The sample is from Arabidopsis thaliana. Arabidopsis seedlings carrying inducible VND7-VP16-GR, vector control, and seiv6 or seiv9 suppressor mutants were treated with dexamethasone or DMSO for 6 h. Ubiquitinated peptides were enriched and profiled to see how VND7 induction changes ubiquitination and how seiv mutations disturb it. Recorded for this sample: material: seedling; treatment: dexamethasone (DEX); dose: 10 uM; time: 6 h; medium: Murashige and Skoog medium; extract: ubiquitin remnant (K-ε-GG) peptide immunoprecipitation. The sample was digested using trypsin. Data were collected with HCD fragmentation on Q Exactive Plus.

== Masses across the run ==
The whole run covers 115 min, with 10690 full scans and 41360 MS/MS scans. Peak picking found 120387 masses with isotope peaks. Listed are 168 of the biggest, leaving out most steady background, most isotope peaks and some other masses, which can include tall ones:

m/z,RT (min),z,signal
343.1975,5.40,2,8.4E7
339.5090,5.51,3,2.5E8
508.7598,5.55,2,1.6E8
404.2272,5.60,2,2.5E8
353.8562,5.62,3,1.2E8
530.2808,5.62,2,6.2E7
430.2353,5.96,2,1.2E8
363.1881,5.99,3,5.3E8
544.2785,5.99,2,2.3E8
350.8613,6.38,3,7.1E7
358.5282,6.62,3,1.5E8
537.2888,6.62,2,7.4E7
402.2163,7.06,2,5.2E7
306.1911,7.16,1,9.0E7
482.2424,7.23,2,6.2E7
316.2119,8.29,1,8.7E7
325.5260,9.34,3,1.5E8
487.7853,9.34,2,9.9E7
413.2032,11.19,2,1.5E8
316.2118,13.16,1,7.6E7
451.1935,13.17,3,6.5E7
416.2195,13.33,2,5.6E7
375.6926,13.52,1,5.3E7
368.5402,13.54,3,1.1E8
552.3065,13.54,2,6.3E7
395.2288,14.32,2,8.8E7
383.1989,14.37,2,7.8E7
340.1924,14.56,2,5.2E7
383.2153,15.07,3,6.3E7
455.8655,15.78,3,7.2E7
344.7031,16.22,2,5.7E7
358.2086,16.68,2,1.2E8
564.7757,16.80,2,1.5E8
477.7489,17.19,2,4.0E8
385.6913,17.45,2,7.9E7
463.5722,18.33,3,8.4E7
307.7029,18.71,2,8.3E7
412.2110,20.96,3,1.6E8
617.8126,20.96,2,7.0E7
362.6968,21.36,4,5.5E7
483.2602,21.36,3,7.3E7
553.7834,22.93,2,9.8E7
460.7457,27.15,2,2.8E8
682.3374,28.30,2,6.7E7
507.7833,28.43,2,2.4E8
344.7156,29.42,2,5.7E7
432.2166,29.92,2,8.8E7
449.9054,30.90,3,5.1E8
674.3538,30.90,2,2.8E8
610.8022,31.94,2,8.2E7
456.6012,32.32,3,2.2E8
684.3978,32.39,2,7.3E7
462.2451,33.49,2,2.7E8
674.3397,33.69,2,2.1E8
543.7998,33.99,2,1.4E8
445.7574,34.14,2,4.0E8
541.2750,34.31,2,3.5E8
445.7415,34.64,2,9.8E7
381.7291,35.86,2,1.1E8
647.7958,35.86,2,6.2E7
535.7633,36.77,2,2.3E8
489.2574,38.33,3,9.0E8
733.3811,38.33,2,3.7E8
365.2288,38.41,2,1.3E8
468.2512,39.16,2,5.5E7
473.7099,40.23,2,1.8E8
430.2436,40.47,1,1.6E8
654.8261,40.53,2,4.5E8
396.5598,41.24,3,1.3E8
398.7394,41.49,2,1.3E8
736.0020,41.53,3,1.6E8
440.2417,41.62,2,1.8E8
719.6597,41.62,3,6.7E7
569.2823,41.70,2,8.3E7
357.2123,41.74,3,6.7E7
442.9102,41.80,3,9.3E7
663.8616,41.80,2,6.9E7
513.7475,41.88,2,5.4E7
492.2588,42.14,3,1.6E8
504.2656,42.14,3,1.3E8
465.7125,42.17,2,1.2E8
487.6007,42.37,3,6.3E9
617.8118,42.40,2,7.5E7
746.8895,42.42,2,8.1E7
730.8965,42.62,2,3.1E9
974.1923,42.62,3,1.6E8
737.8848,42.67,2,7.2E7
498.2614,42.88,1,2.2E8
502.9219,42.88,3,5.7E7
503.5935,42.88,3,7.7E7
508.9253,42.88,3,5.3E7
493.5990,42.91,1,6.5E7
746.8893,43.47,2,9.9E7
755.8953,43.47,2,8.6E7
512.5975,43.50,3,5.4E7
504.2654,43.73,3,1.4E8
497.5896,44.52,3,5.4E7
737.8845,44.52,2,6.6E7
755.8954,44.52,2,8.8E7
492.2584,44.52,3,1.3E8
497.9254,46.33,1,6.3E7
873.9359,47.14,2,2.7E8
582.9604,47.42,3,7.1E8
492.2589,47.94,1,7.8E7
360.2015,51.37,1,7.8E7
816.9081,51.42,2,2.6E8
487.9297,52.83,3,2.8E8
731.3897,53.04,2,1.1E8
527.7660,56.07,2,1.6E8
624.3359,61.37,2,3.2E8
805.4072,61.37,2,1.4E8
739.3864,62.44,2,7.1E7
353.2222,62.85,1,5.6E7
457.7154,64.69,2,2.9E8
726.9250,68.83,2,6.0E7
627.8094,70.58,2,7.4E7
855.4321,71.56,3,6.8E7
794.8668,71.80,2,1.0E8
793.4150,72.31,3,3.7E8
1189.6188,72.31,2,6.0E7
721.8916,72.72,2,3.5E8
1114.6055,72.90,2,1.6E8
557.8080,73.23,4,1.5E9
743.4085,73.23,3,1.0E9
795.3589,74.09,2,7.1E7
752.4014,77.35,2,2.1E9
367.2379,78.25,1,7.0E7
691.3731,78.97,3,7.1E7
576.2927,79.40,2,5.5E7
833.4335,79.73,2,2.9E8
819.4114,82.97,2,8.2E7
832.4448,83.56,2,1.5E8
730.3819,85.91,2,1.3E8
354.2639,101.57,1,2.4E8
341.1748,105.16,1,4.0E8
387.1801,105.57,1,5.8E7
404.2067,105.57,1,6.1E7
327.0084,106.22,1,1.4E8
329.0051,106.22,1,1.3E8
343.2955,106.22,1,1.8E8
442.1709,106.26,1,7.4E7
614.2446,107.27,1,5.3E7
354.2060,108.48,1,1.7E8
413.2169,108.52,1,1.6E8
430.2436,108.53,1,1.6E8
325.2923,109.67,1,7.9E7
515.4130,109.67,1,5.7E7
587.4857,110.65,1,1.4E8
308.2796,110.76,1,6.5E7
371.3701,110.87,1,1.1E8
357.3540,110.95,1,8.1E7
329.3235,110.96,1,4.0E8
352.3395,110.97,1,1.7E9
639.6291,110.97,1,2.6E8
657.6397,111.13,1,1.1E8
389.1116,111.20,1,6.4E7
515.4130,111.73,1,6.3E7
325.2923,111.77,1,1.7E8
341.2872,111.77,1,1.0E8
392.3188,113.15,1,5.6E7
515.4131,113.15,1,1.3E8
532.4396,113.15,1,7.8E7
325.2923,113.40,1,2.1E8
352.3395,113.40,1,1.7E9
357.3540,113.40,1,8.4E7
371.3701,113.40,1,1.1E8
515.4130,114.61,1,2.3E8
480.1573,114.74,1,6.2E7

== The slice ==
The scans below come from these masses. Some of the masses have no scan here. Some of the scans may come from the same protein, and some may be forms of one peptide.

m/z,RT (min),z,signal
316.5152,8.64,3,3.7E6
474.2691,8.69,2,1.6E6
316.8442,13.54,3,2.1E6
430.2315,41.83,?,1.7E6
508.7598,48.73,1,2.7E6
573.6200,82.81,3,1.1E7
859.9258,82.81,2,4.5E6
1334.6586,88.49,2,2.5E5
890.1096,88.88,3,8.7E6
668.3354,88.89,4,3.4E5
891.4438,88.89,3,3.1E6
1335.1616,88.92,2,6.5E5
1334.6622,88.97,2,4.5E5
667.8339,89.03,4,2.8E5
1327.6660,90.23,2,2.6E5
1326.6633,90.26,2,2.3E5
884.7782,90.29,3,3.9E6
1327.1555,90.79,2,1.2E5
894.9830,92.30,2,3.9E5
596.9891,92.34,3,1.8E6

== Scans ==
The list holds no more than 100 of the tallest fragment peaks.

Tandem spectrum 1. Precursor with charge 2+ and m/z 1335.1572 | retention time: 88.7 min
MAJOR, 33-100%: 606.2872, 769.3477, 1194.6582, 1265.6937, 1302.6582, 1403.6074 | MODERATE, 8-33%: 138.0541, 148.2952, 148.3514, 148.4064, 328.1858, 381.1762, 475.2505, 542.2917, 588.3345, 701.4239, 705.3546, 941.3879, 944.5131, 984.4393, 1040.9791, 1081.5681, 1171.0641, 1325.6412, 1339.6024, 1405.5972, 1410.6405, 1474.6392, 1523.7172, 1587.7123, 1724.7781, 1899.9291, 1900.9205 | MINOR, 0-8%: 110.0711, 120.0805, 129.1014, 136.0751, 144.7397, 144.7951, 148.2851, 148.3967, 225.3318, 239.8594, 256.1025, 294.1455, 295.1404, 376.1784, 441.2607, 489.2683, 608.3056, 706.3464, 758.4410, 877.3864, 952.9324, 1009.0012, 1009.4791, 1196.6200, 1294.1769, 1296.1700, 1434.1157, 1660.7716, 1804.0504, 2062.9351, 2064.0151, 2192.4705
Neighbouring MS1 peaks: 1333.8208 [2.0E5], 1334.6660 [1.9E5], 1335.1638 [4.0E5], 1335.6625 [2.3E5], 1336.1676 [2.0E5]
Suggested sequence: VLDFILGWHLAPTTYGDYPQSM(ox)K as its M+1 isotope
Conf.: very high
Annotated peaks:
294.1455: y2
381.1762: y3
606.2872: y5
769.3477: y6
941.3879: y8
1403.6074: y12
1474.6392: y13
1587.7123: y14
1724.7781: y15
984.4393: y17++
1040.9791: y18++
1171.0641: y20++
328.1858: b3
475.2505: b4
588.3345: b5
701.4239: b6
758.4410: b7
944.5131: b8
1081.5681: b9
1194.6582: b10
1265.6937: b11
1899.9291: b17
129.1014: y1-H2O
542.2917: y5-CH4SO
705.3546: y6-CH4SO
1339.6024: y12-CH4SO
1410.6405: y13-CH4SO
1523.7172: y14-CH4SO
1660.7716: y15-CH4SO
2062.9351: y18-H2O
1325.6412: precursor-H2O++
489.2683: internal-LDFI
110.0711: imm H
120.0805: imm F
136.0751: imm Y
1900.9205: b17 M+1

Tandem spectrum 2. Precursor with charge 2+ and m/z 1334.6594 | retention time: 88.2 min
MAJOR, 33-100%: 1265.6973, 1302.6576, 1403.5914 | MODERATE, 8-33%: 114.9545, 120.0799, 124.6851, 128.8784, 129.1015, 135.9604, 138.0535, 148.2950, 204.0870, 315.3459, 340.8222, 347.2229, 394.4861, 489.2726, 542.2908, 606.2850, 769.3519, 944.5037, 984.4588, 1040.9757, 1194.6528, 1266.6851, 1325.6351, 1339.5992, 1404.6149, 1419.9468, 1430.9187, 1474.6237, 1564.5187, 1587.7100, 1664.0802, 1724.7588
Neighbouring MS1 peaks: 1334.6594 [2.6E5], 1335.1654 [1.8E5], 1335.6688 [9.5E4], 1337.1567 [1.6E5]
Suggested sequence: VLDFILGWHLAPTTYGDYPQSM(ox)K
Conf.: high
Annotated peaks:
606.2850: y5
769.3519: y6
1403.5914: y12
1474.6237: y13
1587.7100: y14
1724.7588: y15
984.4588: y17++
1040.9757: y18++
944.5037: b8
1194.6528: b10
1265.6973: b11
129.1015: y1-H2O
542.2908: y5-CH4SO
1339.5992: y12-CH4SO
1325.6351: precursor-H2O++
120.0799: imm F

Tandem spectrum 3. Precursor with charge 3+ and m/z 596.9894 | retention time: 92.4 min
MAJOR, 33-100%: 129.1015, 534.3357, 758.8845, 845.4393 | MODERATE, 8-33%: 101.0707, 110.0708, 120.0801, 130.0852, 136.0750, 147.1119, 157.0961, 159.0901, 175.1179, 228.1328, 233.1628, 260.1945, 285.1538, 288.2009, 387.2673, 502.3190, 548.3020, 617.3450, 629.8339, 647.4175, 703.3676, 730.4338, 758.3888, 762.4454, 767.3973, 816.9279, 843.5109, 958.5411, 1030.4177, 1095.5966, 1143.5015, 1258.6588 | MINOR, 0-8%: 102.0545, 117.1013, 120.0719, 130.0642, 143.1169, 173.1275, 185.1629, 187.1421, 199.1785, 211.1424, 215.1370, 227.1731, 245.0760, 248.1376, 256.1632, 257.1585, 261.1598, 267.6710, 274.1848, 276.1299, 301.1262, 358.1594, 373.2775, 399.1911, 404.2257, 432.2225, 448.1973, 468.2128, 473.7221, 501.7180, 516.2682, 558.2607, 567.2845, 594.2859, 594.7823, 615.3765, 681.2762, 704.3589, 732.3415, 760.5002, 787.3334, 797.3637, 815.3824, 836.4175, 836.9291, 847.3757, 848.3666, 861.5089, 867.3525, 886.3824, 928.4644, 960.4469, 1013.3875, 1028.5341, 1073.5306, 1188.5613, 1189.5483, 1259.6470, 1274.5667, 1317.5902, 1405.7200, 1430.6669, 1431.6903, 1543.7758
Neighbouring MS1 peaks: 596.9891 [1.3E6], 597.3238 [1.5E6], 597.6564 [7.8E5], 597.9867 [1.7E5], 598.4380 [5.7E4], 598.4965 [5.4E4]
Suggested sequence: VGVQFYHDLIDELLK
Conf.: very high
Annotated peaks:
147.1119: y1
260.1945: y2
373.2775: y3
187.1421: y3++
502.3190: y4
617.3450: y5
730.4338: y6
843.5109: y7
958.5411: y8
1095.5966: y9
548.3020: y9++
1258.6588: y10
629.8339: y10++
1405.7200: y11
703.3676: y11++
767.3973: y12++
816.9279: y13++
845.4393: y14++
157.0961: b2
256.1632: b3
473.7221: b8++
130.0852: y1-NH3
758.3888: y12-H2O++
758.8845: y12-NH3++
836.9291: y14-NH3++
129.1015: a2
199.1785: internal-LI-CO
227.1731: internal-LI
228.1328: internal-VQ
245.0760: internal-DE
248.1376: internal-QF-CO
276.1299: internal-QF
285.1538: internal-GVQ
301.1262: internal-YH
358.1594: internal-IDE
432.2225: internal-GVQF
448.1973: internal-FYH
101.0707: imm Q
102.0545: imm E
110.0708: imm H
120.0801: imm F
136.0750: imm Y

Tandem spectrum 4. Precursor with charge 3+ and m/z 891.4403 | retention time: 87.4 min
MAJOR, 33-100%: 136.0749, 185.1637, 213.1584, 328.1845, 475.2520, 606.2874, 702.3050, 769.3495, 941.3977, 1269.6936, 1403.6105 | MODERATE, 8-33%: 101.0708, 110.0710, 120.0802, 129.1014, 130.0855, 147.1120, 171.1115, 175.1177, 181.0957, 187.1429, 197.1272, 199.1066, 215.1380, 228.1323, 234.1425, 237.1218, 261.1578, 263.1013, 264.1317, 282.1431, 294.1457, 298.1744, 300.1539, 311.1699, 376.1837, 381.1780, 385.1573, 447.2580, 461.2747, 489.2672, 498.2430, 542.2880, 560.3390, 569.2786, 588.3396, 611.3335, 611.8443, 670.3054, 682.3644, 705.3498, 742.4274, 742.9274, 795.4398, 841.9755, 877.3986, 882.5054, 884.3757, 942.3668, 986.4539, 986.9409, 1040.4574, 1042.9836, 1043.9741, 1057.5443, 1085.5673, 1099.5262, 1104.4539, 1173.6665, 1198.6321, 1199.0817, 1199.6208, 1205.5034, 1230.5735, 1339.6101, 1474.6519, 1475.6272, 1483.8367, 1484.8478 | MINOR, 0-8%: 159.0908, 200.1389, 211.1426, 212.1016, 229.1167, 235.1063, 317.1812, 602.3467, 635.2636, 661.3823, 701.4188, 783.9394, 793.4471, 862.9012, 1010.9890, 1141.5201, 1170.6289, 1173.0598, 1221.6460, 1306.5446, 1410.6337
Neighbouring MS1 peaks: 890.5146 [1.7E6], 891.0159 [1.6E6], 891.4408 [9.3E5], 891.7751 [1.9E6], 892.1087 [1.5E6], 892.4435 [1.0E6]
Against scan 2, the neutral mass is about 3.99 Da heavier. The peaks in common include that scan's y5, y6, y12 and y13. Moved by the same mass, divided by the ion's charge: that scan's b11 to 1269.6936, y18++ to 1042.9836.
Suggested sequence: VLDFILGW(kyn)HLAPTTYGDYPQSM(ox)K
Conf.: high
Annotated peaks:
147.1120: y1
294.1457: y2
381.1780: y3
606.2874: y5
769.3495: y6
884.3757: y7
941.3977: y8
1104.4539: y9
1205.5034: y10
1306.5446: y11
1403.6105: y12
702.3050: y12++
1474.6519: y13
862.9012: y15++
1042.9836: y18++
1099.5262: y19++
1173.0598: y20++
1230.5735: y21++
213.1584: b2
328.1845: b3
475.2520: b4
588.3396: b5
701.4188: b6
1085.5673: b9
1269.6936: b11
129.1014: y1-H2O
130.0855: y1-NH3
317.1812: y3-CH4SO
542.2880: y5-CH4SO
705.3498: y6-CH4SO
877.3986: y8-CH4SO
1040.4574: y9-CH4SO
1339.6101: y12-CH4SO
670.3054: y12-CH4SO++
1010.9890: y18-CH4SO++
185.1637: a2
447.2580: a4
560.3390: a5
171.1115: internal-LG
181.0957: internal-PT-H2O
199.1066: internal-PT
229.1167: internal-LD
235.1063: internal-DF-CO
261.1578: internal-FI
263.1013: internal-DF
282.1431: internal-PTT-H2O
300.1539: internal-PTT
376.1837: internal-LDF
385.1573: internal-GW(kyn)H
489.2672: internal-LDFI
498.2430: internal-LGW(kyn)H
635.2636: internal-PTTYGD
101.0708: imm Q
110.0710: imm H
120.0802: imm F
136.0749: imm Y
159.0908: imm W

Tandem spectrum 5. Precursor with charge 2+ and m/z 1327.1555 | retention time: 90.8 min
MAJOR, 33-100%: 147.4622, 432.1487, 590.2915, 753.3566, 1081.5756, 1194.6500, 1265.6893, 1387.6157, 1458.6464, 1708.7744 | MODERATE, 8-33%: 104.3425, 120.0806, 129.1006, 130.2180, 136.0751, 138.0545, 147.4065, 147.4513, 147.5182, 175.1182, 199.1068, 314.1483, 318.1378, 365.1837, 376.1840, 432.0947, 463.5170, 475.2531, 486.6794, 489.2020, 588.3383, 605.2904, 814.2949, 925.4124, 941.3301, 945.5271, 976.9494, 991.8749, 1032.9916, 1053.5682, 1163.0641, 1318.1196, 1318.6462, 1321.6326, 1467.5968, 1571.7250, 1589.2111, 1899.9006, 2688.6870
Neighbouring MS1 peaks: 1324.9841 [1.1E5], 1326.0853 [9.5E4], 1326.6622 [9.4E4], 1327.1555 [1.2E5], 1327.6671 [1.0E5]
Suggested sequence: VLDFILGWHLAPTTYGDYPQSMK as its M+1 isotope
Conf.: very high
Annotated peaks:
365.1837: y3
590.2915: y5
753.3566: y6
925.4124: y8
1387.6157: y12
1458.6464: y13
1571.7250: y14
1708.7744: y15
1032.9916: y18++
1163.0641: y20++
475.2531: b4
588.3383: b5
1081.5756: b9
1194.6500: b10
1265.6893: b11
129.1006: y1-H2O
1318.1196: precursor-NH3++
199.1068: internal-PT
376.1840: internal-LDF
120.0806: imm F
136.0751: imm Y

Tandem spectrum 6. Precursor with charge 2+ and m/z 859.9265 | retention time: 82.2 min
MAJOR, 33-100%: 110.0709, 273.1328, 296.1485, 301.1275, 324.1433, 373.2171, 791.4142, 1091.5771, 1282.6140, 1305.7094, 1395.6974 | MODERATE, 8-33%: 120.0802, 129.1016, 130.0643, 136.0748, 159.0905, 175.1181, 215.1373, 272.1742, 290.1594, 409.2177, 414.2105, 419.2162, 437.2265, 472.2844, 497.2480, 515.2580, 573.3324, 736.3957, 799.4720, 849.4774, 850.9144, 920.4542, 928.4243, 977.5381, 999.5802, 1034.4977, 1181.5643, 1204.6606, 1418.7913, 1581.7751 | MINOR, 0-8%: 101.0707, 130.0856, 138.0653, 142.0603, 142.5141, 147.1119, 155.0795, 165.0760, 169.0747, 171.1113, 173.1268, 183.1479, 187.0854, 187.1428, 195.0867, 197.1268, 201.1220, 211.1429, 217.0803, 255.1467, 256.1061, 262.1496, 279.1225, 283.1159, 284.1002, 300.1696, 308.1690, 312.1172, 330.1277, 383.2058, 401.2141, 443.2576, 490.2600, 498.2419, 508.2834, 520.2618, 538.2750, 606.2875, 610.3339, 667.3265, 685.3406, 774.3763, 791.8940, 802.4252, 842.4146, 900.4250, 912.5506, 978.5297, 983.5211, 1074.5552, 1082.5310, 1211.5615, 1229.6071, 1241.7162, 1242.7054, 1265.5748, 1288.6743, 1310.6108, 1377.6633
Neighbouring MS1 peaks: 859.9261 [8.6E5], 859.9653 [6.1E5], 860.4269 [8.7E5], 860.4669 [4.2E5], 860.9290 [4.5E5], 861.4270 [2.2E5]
Suggested sequence: HWITFNEPWVFSR
Conf.: very high
Annotated peaks:
175.1181: y1
262.1496: y2
409.2177: y3
508.2834: y4
791.4142: y6
920.4542: y7
1034.4977: y8
1181.5643: y9
1282.6140: y10
1395.6974: y11
1581.7751: y12
324.1433: b2
437.2265: b3
538.2750: b4
685.3406: b5
928.4243: b7
1211.5615: b9
606.2875: b9++
1310.6108: b10
1265.5748: y10-NH3
419.2162: b3-H2O
520.2618: b4-H2O
667.3265: b5-H2O
296.1485: a2
900.4250: a7
850.9144: precursor-H2O++
187.1428: internal-IT-CO
197.1268: internal-IT-H2O
215.1373: internal-IT
272.1742: internal-WI-CO
300.1696: internal-WI
383.2058: internal-PWV
401.2141: internal-WIT
110.0709: imm H
120.0802: imm F
159.0905: imm W

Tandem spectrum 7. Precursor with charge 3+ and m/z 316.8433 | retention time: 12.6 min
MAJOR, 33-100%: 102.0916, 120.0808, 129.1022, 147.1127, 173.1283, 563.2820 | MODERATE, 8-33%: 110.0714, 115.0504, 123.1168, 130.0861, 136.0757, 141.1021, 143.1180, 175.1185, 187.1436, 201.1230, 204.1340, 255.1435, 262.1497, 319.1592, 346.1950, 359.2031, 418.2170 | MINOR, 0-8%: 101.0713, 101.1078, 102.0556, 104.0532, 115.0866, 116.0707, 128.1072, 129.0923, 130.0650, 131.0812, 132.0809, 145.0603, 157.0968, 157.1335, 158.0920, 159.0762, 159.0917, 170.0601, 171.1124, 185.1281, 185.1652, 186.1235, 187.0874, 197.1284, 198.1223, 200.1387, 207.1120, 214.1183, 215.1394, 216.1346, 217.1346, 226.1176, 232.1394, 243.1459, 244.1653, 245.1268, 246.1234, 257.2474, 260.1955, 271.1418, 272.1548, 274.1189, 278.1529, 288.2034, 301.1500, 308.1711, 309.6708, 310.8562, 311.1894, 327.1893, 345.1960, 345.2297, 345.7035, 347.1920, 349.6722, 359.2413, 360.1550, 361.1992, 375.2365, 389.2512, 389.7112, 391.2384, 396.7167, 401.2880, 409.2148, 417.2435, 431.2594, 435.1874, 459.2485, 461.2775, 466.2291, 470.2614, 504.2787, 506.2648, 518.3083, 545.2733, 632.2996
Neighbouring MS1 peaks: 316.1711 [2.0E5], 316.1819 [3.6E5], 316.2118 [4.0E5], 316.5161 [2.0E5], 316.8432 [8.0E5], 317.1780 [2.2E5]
Suggested sequence: IGSKPFN(deam)GK
Conf.: very high
Annotated peaks:
147.1127: y1
204.1340: y2
319.1592: y3
466.2291: y4
563.2820: y5
346.1950: y6++
389.7112: y7++
418.2170: y8++
171.1124: b2
129.1022: y1-H2O
130.0861: y1-NH3
186.1235: y2-H2O
301.1500: y3-H2O
409.2148: y8-H2O++
143.1180: a2
360.1550: internal-PFN(deam)
101.1078: imm K
120.0808: imm F

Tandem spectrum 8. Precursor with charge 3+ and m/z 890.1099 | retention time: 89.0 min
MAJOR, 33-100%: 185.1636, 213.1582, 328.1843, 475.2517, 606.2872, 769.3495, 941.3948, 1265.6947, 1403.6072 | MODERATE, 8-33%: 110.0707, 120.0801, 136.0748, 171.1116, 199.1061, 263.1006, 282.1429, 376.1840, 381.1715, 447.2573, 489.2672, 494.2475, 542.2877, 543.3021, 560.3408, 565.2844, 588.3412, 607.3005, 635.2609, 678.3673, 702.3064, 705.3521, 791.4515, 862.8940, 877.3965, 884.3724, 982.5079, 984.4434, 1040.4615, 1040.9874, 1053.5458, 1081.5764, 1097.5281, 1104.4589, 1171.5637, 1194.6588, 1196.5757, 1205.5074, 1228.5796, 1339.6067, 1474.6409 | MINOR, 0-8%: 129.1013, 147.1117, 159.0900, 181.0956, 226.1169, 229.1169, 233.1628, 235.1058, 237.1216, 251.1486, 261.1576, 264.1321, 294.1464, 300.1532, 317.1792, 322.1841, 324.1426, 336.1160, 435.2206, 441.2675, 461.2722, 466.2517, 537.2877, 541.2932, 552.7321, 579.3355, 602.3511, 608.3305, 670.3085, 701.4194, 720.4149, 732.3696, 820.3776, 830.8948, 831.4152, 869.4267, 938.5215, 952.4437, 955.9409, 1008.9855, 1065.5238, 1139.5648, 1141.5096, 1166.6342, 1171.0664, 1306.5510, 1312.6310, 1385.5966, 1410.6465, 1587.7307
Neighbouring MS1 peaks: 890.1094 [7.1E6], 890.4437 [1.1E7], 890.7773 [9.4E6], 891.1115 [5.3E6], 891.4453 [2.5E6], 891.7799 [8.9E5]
The same neutral mass as scan 2, in a different charge state. Shared peaks include that scan's b11, y5, y6, y12, y13, y14, y17++ and y18++.
Suggested sequence: VLDFILGWHLAPTTYGDYPQSM(ox)K
Conf.: very high
Annotated peaks:
147.1117: y1
294.1464: y2
606.2872: y5
769.3495: y6
884.3724: y7
941.3948: y8
1104.4589: y9
552.7321: y9++
1205.5074: y10
1306.5510: y11
1403.6072: y12
702.3064: y12++
1474.6409: y13
1587.7307: y14
862.8940: y15++
955.9409: y16++
984.4434: y17++
1040.9874: y18++
1097.5281: y19++
1171.0664: y20++
1228.5796: y21++
213.1582: b2
328.1843: b3
475.2517: b4
588.3412: b5
701.4194: b6
1081.5764: b9
541.2932: b9++
1194.6588: b10
1265.6947: b11
129.1013: y1-H2O
317.1792: y3-CH4SO
542.2877: y5-CH4SO
705.3521: y6-CH4SO
820.3776: y7-CH4SO
877.3965: y8-CH4SO
1040.4615: y9-CH4SO
1141.5096: y10-CH4SO
1339.6067: y12-CH4SO
1385.5966: y12-H2O
670.3085: y12-CH4SO++
1410.6465: y13-CH4SO
830.8948: y15-CH4SO++
952.4437: y17-CH4SO++
1008.9855: y18-CH4SO++
1065.5238: y19-CH4SO++
1196.5757: y21-CH4SO++
185.1636: a2
447.2573: a4
560.3408: a5
171.1116: internal-LG
181.0956: internal-PT-H2O
199.1061: internal-PT
226.1169: internal-PQ
229.1169: internal-LD
233.1628: internal-FI-CO
235.1058: internal-DF-CO
251.1486: internal-HL
261.1576: internal-FI
263.1006: internal-DF
282.1429: internal-PTT-H2O
300.1532: internal-PTT
322.1841: internal-HLA
324.1426: internal-WH
336.1160: internal-YGD
376.1840: internal-LDF
489.2672: internal-LDFI
494.2475: internal-LGWH
635.2609: internal-PTTYGD
110.0707: imm H
120.0801: imm F
136.0748: imm Y
159.0900: imm W
1171.5637: y20++ M+1

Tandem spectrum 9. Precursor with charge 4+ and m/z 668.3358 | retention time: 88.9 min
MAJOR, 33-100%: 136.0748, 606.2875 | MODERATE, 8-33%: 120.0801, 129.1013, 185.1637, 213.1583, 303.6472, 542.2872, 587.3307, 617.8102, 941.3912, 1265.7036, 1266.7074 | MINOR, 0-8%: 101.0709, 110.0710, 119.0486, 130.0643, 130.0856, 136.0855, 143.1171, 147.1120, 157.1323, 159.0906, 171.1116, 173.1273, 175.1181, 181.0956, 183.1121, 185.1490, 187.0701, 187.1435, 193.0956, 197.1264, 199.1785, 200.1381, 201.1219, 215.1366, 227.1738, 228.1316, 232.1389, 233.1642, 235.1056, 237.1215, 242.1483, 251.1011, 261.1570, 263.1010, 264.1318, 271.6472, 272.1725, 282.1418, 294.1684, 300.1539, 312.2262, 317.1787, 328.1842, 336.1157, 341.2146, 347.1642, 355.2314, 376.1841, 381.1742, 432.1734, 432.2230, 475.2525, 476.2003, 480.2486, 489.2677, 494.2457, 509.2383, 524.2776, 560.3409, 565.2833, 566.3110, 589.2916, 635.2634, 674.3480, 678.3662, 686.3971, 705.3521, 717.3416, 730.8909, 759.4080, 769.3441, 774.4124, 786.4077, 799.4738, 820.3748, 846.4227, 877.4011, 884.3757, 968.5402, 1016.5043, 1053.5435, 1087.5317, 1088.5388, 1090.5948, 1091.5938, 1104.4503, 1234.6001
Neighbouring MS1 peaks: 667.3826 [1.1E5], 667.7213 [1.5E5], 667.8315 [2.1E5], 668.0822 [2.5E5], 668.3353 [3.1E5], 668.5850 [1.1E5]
Suggested sequence: VLDFILGWHLAPTTYGDYPQSM(ox)K as its M+2 isotope
Conf.: very high
Annotated peaks:
147.1120: y1
381.1742: y3
509.2383: y4
606.2875: y5
303.6472: y5++
769.3441: y6
884.3757: y7
941.3912: y8
1104.4503: y9
213.1583: b2
328.1842: b3
475.2525: b4
1265.7036: b11
129.1013: y1-H2O
130.0856: y1-NH3
317.1787: y3-CH4SO
542.2872: y5-CH4SO
271.6472: y5-CH4SO++
705.3521: y6-CH4SO
820.3748: y7-CH4SO
877.4011: y8-CH4SO
185.1637: a2
143.1171: internal-LG-CO
171.1116: internal-LG
199.1785: internal-IL-CO
227.1738: internal-IL
233.1642: internal-FI-CO
235.1056: internal-DF-CO
261.1570: internal-FI
263.1010: internal-DF
282.1418: internal-PTT-H2O
300.1539: internal-PTT
336.1157: internal-YGD
376.1841: internal-LDF
489.2677: internal-LDFI
494.2457: internal-LGWH
635.2634: internal-PTTYGD
101.0709: imm Q
110.0710: imm H
120.0801: imm F
136.0748: imm Y
159.0906: imm W
1266.7074: b11 M+1

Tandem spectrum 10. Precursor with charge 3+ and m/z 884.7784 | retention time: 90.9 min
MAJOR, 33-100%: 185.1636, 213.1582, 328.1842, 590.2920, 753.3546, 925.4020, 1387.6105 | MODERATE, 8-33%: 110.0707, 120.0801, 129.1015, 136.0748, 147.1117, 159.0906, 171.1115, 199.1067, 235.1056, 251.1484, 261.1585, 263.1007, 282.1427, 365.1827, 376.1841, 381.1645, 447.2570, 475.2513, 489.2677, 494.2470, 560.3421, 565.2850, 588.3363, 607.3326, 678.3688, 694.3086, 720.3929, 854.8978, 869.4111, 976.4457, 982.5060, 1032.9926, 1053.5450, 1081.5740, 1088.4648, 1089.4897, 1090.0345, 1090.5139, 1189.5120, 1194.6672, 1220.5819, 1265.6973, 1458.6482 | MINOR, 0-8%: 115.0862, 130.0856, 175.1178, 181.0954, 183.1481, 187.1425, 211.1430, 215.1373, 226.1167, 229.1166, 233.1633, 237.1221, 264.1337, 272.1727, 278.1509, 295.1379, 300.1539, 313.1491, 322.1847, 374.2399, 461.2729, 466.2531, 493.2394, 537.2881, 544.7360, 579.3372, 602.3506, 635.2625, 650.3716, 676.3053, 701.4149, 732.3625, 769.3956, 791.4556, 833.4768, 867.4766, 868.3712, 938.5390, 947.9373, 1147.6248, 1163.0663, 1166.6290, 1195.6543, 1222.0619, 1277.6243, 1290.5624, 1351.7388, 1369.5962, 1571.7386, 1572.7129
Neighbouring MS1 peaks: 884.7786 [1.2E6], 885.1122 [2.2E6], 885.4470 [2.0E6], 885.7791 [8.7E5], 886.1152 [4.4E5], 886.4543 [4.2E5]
Relative to scan 2, this peptide measures about 15.99 Da lighter. Recurring here: scan 2's b10 and b11. Moved by the same mass: scan 2's y5 to 590.2920, y6 to 753.3546, y12 to 1387.6105, y13 to 1458.6482, y14 to 1571.7386.
Suggested sequence: VLDFILGWHLAPTTYGDYPQSMK
Conf.: very high
Annotated peaks:
147.1117: y1
278.1509: y2
365.1827: y3
493.2394: y4
590.2920: y5
753.3546: y6
925.4020: y8
1088.4648: y9
544.7360: y9++
1189.5120: y10
1290.5624: y11
1387.6105: y12
694.3086: y12++
1458.6482: y13
1571.7386: y14
854.8978: y15++
947.9373: y16++
976.4457: y17++
1032.9926: y18++
1163.0663: y20++
1220.5819: y21++
213.1582: b2
328.1842: b3
475.2513: b4
588.3363: b5
701.4149: b6
1081.5740: b9
1194.6672: b10
1265.6973: b11
129.1015: y1-H2O
130.0856: y1-NH3
1369.5962: y12-H2O
185.1636: a2
447.2570: a4
560.3421: a5
171.1115: internal-LG
181.0954: internal-PT-H2O
199.1067: internal-PT
226.1167: internal-PQ
229.1166: internal-LD
233.1633: internal-FI-CO
235.1056: internal-DF-CO
251.1484: internal-HL
261.1585: internal-FI
263.1007: internal-DF
282.1427: internal-PTT-H2O
295.1379: internal-PQS-H2O
300.1539: internal-PTT
313.1491: internal-PQS
322.1847: internal-HLA
374.2399: internal-FIL
376.1841: internal-LDF
381.1645: internal-GWH
489.2677: internal-LDFI
494.2470: internal-LGWH
635.2625: internal-PTTYGD
110.0707: imm H
120.0801: imm F
136.0748: imm Y
159.0906: imm W

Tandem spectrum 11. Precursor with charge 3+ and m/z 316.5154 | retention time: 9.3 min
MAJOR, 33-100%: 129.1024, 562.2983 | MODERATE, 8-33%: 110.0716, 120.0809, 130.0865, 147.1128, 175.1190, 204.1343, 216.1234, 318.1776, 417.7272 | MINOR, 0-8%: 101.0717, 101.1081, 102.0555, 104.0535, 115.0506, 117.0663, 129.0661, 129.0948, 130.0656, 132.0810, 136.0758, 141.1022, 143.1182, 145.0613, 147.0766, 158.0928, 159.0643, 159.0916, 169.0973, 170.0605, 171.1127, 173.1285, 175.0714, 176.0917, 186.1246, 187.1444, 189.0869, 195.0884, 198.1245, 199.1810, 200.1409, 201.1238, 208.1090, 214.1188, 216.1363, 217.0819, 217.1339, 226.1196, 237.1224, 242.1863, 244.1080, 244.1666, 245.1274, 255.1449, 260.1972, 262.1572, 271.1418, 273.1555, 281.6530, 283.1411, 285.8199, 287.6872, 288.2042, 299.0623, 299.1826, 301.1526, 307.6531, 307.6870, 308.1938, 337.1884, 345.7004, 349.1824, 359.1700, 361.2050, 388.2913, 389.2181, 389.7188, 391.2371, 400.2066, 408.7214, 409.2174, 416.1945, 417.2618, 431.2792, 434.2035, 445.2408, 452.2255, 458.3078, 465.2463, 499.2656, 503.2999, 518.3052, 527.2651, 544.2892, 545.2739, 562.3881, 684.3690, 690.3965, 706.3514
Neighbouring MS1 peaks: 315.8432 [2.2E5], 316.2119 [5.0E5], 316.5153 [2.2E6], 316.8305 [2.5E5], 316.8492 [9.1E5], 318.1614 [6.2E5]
Against scan 7, this peptide measures about 0.98 Da lighter. Shared peaks include that scan's b2, y1 and y2. Moved by the same mass, divided by the ion's charge: scan 7's y3 to 318.1776, y4 to 465.2463, y5 to 562.2983, y6++ to 345.7004, y7++ to 389.2181.
Suggested sequence: IGSKPFNGK
Conf.: very high
Annotated peaks:
147.1128: y1
204.1343: y2
318.1776: y3
465.2463: y4
562.2983: y5
281.6530: y5++
690.3965: y6
345.7004: y6++
389.2181: y7++
417.7272: y8++
171.1127: b2
129.1024: y1-H2O
130.0865: y1-NH3
186.1246: y2-H2O
301.1526: y3-NH3
545.2739: y5-NH3
337.1884: y6-NH3++
408.7214: y8-H2O++
409.2174: y8-NH3++
143.1182: a2
255.1449: internal-GSK-H2O
273.1555: internal-GSK
359.1700: internal-PFN
416.1945: internal-PFNG
101.1081: imm K
120.0809: imm F

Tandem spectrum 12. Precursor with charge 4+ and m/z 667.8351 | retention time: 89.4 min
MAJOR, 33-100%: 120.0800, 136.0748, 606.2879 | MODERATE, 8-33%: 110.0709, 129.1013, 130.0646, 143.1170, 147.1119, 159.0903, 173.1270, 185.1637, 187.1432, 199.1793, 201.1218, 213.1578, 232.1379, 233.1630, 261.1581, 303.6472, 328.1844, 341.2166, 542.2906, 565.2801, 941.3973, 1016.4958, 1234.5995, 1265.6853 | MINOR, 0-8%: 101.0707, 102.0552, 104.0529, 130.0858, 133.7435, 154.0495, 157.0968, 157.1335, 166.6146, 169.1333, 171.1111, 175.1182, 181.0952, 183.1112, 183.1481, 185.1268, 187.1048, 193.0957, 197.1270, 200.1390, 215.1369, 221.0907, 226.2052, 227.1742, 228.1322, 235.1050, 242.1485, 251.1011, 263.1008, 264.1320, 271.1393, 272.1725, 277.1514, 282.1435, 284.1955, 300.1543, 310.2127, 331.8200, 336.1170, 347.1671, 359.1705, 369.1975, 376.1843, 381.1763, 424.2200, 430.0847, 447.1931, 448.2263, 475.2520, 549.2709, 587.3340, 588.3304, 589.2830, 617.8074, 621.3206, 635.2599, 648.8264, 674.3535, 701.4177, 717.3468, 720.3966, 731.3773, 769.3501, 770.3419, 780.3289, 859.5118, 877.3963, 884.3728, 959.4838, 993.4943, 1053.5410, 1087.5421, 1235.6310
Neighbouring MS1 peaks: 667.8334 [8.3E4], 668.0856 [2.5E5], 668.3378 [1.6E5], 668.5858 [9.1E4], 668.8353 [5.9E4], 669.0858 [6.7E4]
The same neutral mass as scan 8, in a different charge state and at about the same time. The peaks in common include scan 8's b5, b6, b11, y1, y5, y6, y7 and y8.
Suggested sequence: VLDFILGWHLAPTTYGDYPQSM(ox)K
Conf.: very high
Annotated peaks:
147.1119: y1
381.1763: y3
606.2879: y5
303.6472: y5++
769.3501: y6
884.3728: y7
941.3973: y8
213.1578: b2
328.1844: b3
475.2520: b4
588.3304: b5
701.4177: b6
1265.6853: b11
129.1013: y1-H2O
130.0858: y1-NH3
542.2906: y5-CH4SO
877.3963: y8-CH4SO
185.1637: a2
143.1170: internal-LG-CO
157.1335: internal-LA-CO
171.1111: internal-LG
185.1268: internal-LA
193.0957: internal-YG-CO
199.1793: internal-IL-CO
221.0907: internal-YG
227.1742: internal-IL
233.1630: internal-FI-CO
235.1050: internal-DF-CO
261.1581: internal-FI
263.1008: internal-DF
282.1435: internal-PTT-H2O
284.1955: internal-ILG
300.1543: internal-PTT
336.1170: internal-YGD
376.1843: internal-LDF
635.2599: internal-PTTYGD
101.0707: imm Q
104.0529: imm M
110.0709: imm H
120.0800: imm F
136.0748: imm Y
159.0903: imm W

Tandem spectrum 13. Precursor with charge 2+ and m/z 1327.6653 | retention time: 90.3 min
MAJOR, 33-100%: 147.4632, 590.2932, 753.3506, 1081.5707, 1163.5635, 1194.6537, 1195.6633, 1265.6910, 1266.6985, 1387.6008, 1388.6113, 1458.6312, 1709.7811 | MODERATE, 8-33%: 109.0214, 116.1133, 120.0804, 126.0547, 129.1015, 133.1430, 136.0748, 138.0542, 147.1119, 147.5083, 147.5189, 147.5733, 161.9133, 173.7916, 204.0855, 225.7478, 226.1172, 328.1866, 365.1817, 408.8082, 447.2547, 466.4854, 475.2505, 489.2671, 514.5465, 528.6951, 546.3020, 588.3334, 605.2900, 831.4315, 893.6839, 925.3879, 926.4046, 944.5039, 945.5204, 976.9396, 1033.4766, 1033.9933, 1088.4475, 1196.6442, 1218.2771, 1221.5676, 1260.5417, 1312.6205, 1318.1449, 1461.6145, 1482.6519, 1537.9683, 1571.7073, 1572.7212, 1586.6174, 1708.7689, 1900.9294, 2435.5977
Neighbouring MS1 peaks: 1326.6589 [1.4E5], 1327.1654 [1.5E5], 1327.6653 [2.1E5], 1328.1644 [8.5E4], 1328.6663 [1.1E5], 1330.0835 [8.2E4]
Suggested sequence: VLDFILGWHLAPTTYGDYPQSMK as its M+2 isotope
Conf.: very high
Annotated peaks:
147.1119: y1
365.1817: y3
590.2932: y5
753.3506: y6
925.3879: y8
1088.4475: y9
1387.6008: y12
1458.6312: y13
1571.7073: y14
1708.7689: y15
328.1866: b3
475.2505: b4
588.3334: b5
944.5039: b8
1081.5707: b9
1194.6537: b10
1265.6910: b11
129.1015: y1-H2O
447.2547: a4
1318.1449: precursor-NH3++
489.2671: internal-LDFI
120.0804: imm F
136.0748: imm Y
1195.6633: b10 M+1
1266.6985: b11 M+1
1388.6113: y12 M+1
1572.7212: y14 M+1
1709.7811: y15 M+1

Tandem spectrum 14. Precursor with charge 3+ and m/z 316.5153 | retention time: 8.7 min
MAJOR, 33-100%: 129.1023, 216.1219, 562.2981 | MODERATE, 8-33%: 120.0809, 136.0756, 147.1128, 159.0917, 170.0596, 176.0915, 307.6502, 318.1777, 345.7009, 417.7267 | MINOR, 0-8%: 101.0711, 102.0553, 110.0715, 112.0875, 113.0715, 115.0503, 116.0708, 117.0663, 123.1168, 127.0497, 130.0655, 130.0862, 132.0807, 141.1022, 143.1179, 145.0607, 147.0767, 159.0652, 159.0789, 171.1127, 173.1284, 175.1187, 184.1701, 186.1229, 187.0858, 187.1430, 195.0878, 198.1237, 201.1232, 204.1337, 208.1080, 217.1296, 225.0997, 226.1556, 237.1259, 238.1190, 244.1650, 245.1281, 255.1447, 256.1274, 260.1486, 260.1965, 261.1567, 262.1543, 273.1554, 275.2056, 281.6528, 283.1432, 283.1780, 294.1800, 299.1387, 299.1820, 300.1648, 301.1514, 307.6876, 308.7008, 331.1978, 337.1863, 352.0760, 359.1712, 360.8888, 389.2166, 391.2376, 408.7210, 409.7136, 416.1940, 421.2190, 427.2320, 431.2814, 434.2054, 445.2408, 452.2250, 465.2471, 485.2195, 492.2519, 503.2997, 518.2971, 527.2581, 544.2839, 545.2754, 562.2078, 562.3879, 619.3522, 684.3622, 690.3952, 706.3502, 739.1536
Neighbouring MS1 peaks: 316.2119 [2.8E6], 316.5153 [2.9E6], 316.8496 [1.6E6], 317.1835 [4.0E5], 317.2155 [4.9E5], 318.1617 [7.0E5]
Same precursor as scan 11. Shared peaks include that scan's y3, y4, y5, y5++, y6, y6++, y7++ and y8++.
Suggested sequence: IGSKPFNGK
Conf.: very high
Annotated peaks:
147.1128: y1
204.1337: y2
318.1777: y3
465.2471: y4
562.2981: y5
281.6528: y5++
690.3952: y6
345.7009: y6++
389.2166: y7++
417.7267: y8++
171.1127: b2
129.1023: y1-H2O
130.0862: y1-NH3
186.1229: y2-H2O
300.1648: y3-H2O
301.1514: y3-NH3
545.2754: y5-NH3
337.1863: y6-NH3++
408.7210: y8-H2O++
143.1179: a2
255.1447: internal-GSK-H2O
273.1554: internal-GSK
359.1712: internal-PFN
416.1940: internal-PFNG
120.0809: imm F

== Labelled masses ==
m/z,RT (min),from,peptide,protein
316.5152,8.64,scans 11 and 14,IGSKPFNGK,BGLU18
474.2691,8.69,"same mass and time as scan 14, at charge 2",IGSKPFNGK,BGLU18
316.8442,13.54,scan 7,IGSKPFN(deam)GK,BGLU18
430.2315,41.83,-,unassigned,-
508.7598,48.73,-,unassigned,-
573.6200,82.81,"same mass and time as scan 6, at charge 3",HWITFNEPWVFSR,BGLU18 (or a close relative)
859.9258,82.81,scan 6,HWITFNEPWVFSR,BGLU18 (or a close relative)
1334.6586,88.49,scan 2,VLDFILGWHLAPTTYGDYPQSM(ox)K,BGLU18
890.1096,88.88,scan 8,VLDFILGWHLAPTTYGDYPQSM(ox)K,BGLU18
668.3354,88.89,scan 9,VLDFILGWHLAPTTYGDYPQSM(ox)K as its M+2 isotope,BGLU18
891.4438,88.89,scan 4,VLDFILGW(kyn)HLAPTTYGDYPQSM(ox)K,BGLU18
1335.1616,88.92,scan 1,VLDFILGWHLAPTTYGDYPQSM(ox)K as its M+1 isotope,BGLU18
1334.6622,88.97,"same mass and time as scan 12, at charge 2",VLDFILGWHLAPTTYGDYPQSM(ox)K,BGLU18
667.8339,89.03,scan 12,VLDFILGWHLAPTTYGDYPQSM(ox)K,BGLU18
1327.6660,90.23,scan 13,VLDFILGWHLAPTTYGDYPQSMK as its M+2 isotope,BGLU18
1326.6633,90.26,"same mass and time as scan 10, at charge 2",VLDFILGWHLAPTTYGDYPQSMK,BGLU18
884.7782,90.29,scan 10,VLDFILGWHLAPTTYGDYPQSMK,BGLU18
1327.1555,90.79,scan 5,VLDFILGWHLAPTTYGDYPQSMK as its M+1 isotope,BGLU18
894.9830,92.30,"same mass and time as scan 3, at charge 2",VGVQFYHDLIDELLK,BGLU18
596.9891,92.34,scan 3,VGVQFYHDLIDELLK,BGLU18

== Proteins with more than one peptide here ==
- Scans 1, 2, 3, 4, 5, 6, 7, 8, 9, 10, 11, 12, 13 and 14: 4 peptides of Beta-D-glucopyranosyl abscisate beta-glucosidase (BGLU18, Q9SE50). These scans cover residues 136-150, 201-213, 299-321 and 386-394 of its 528 residues. 1 of the peptides could also come from a close relative.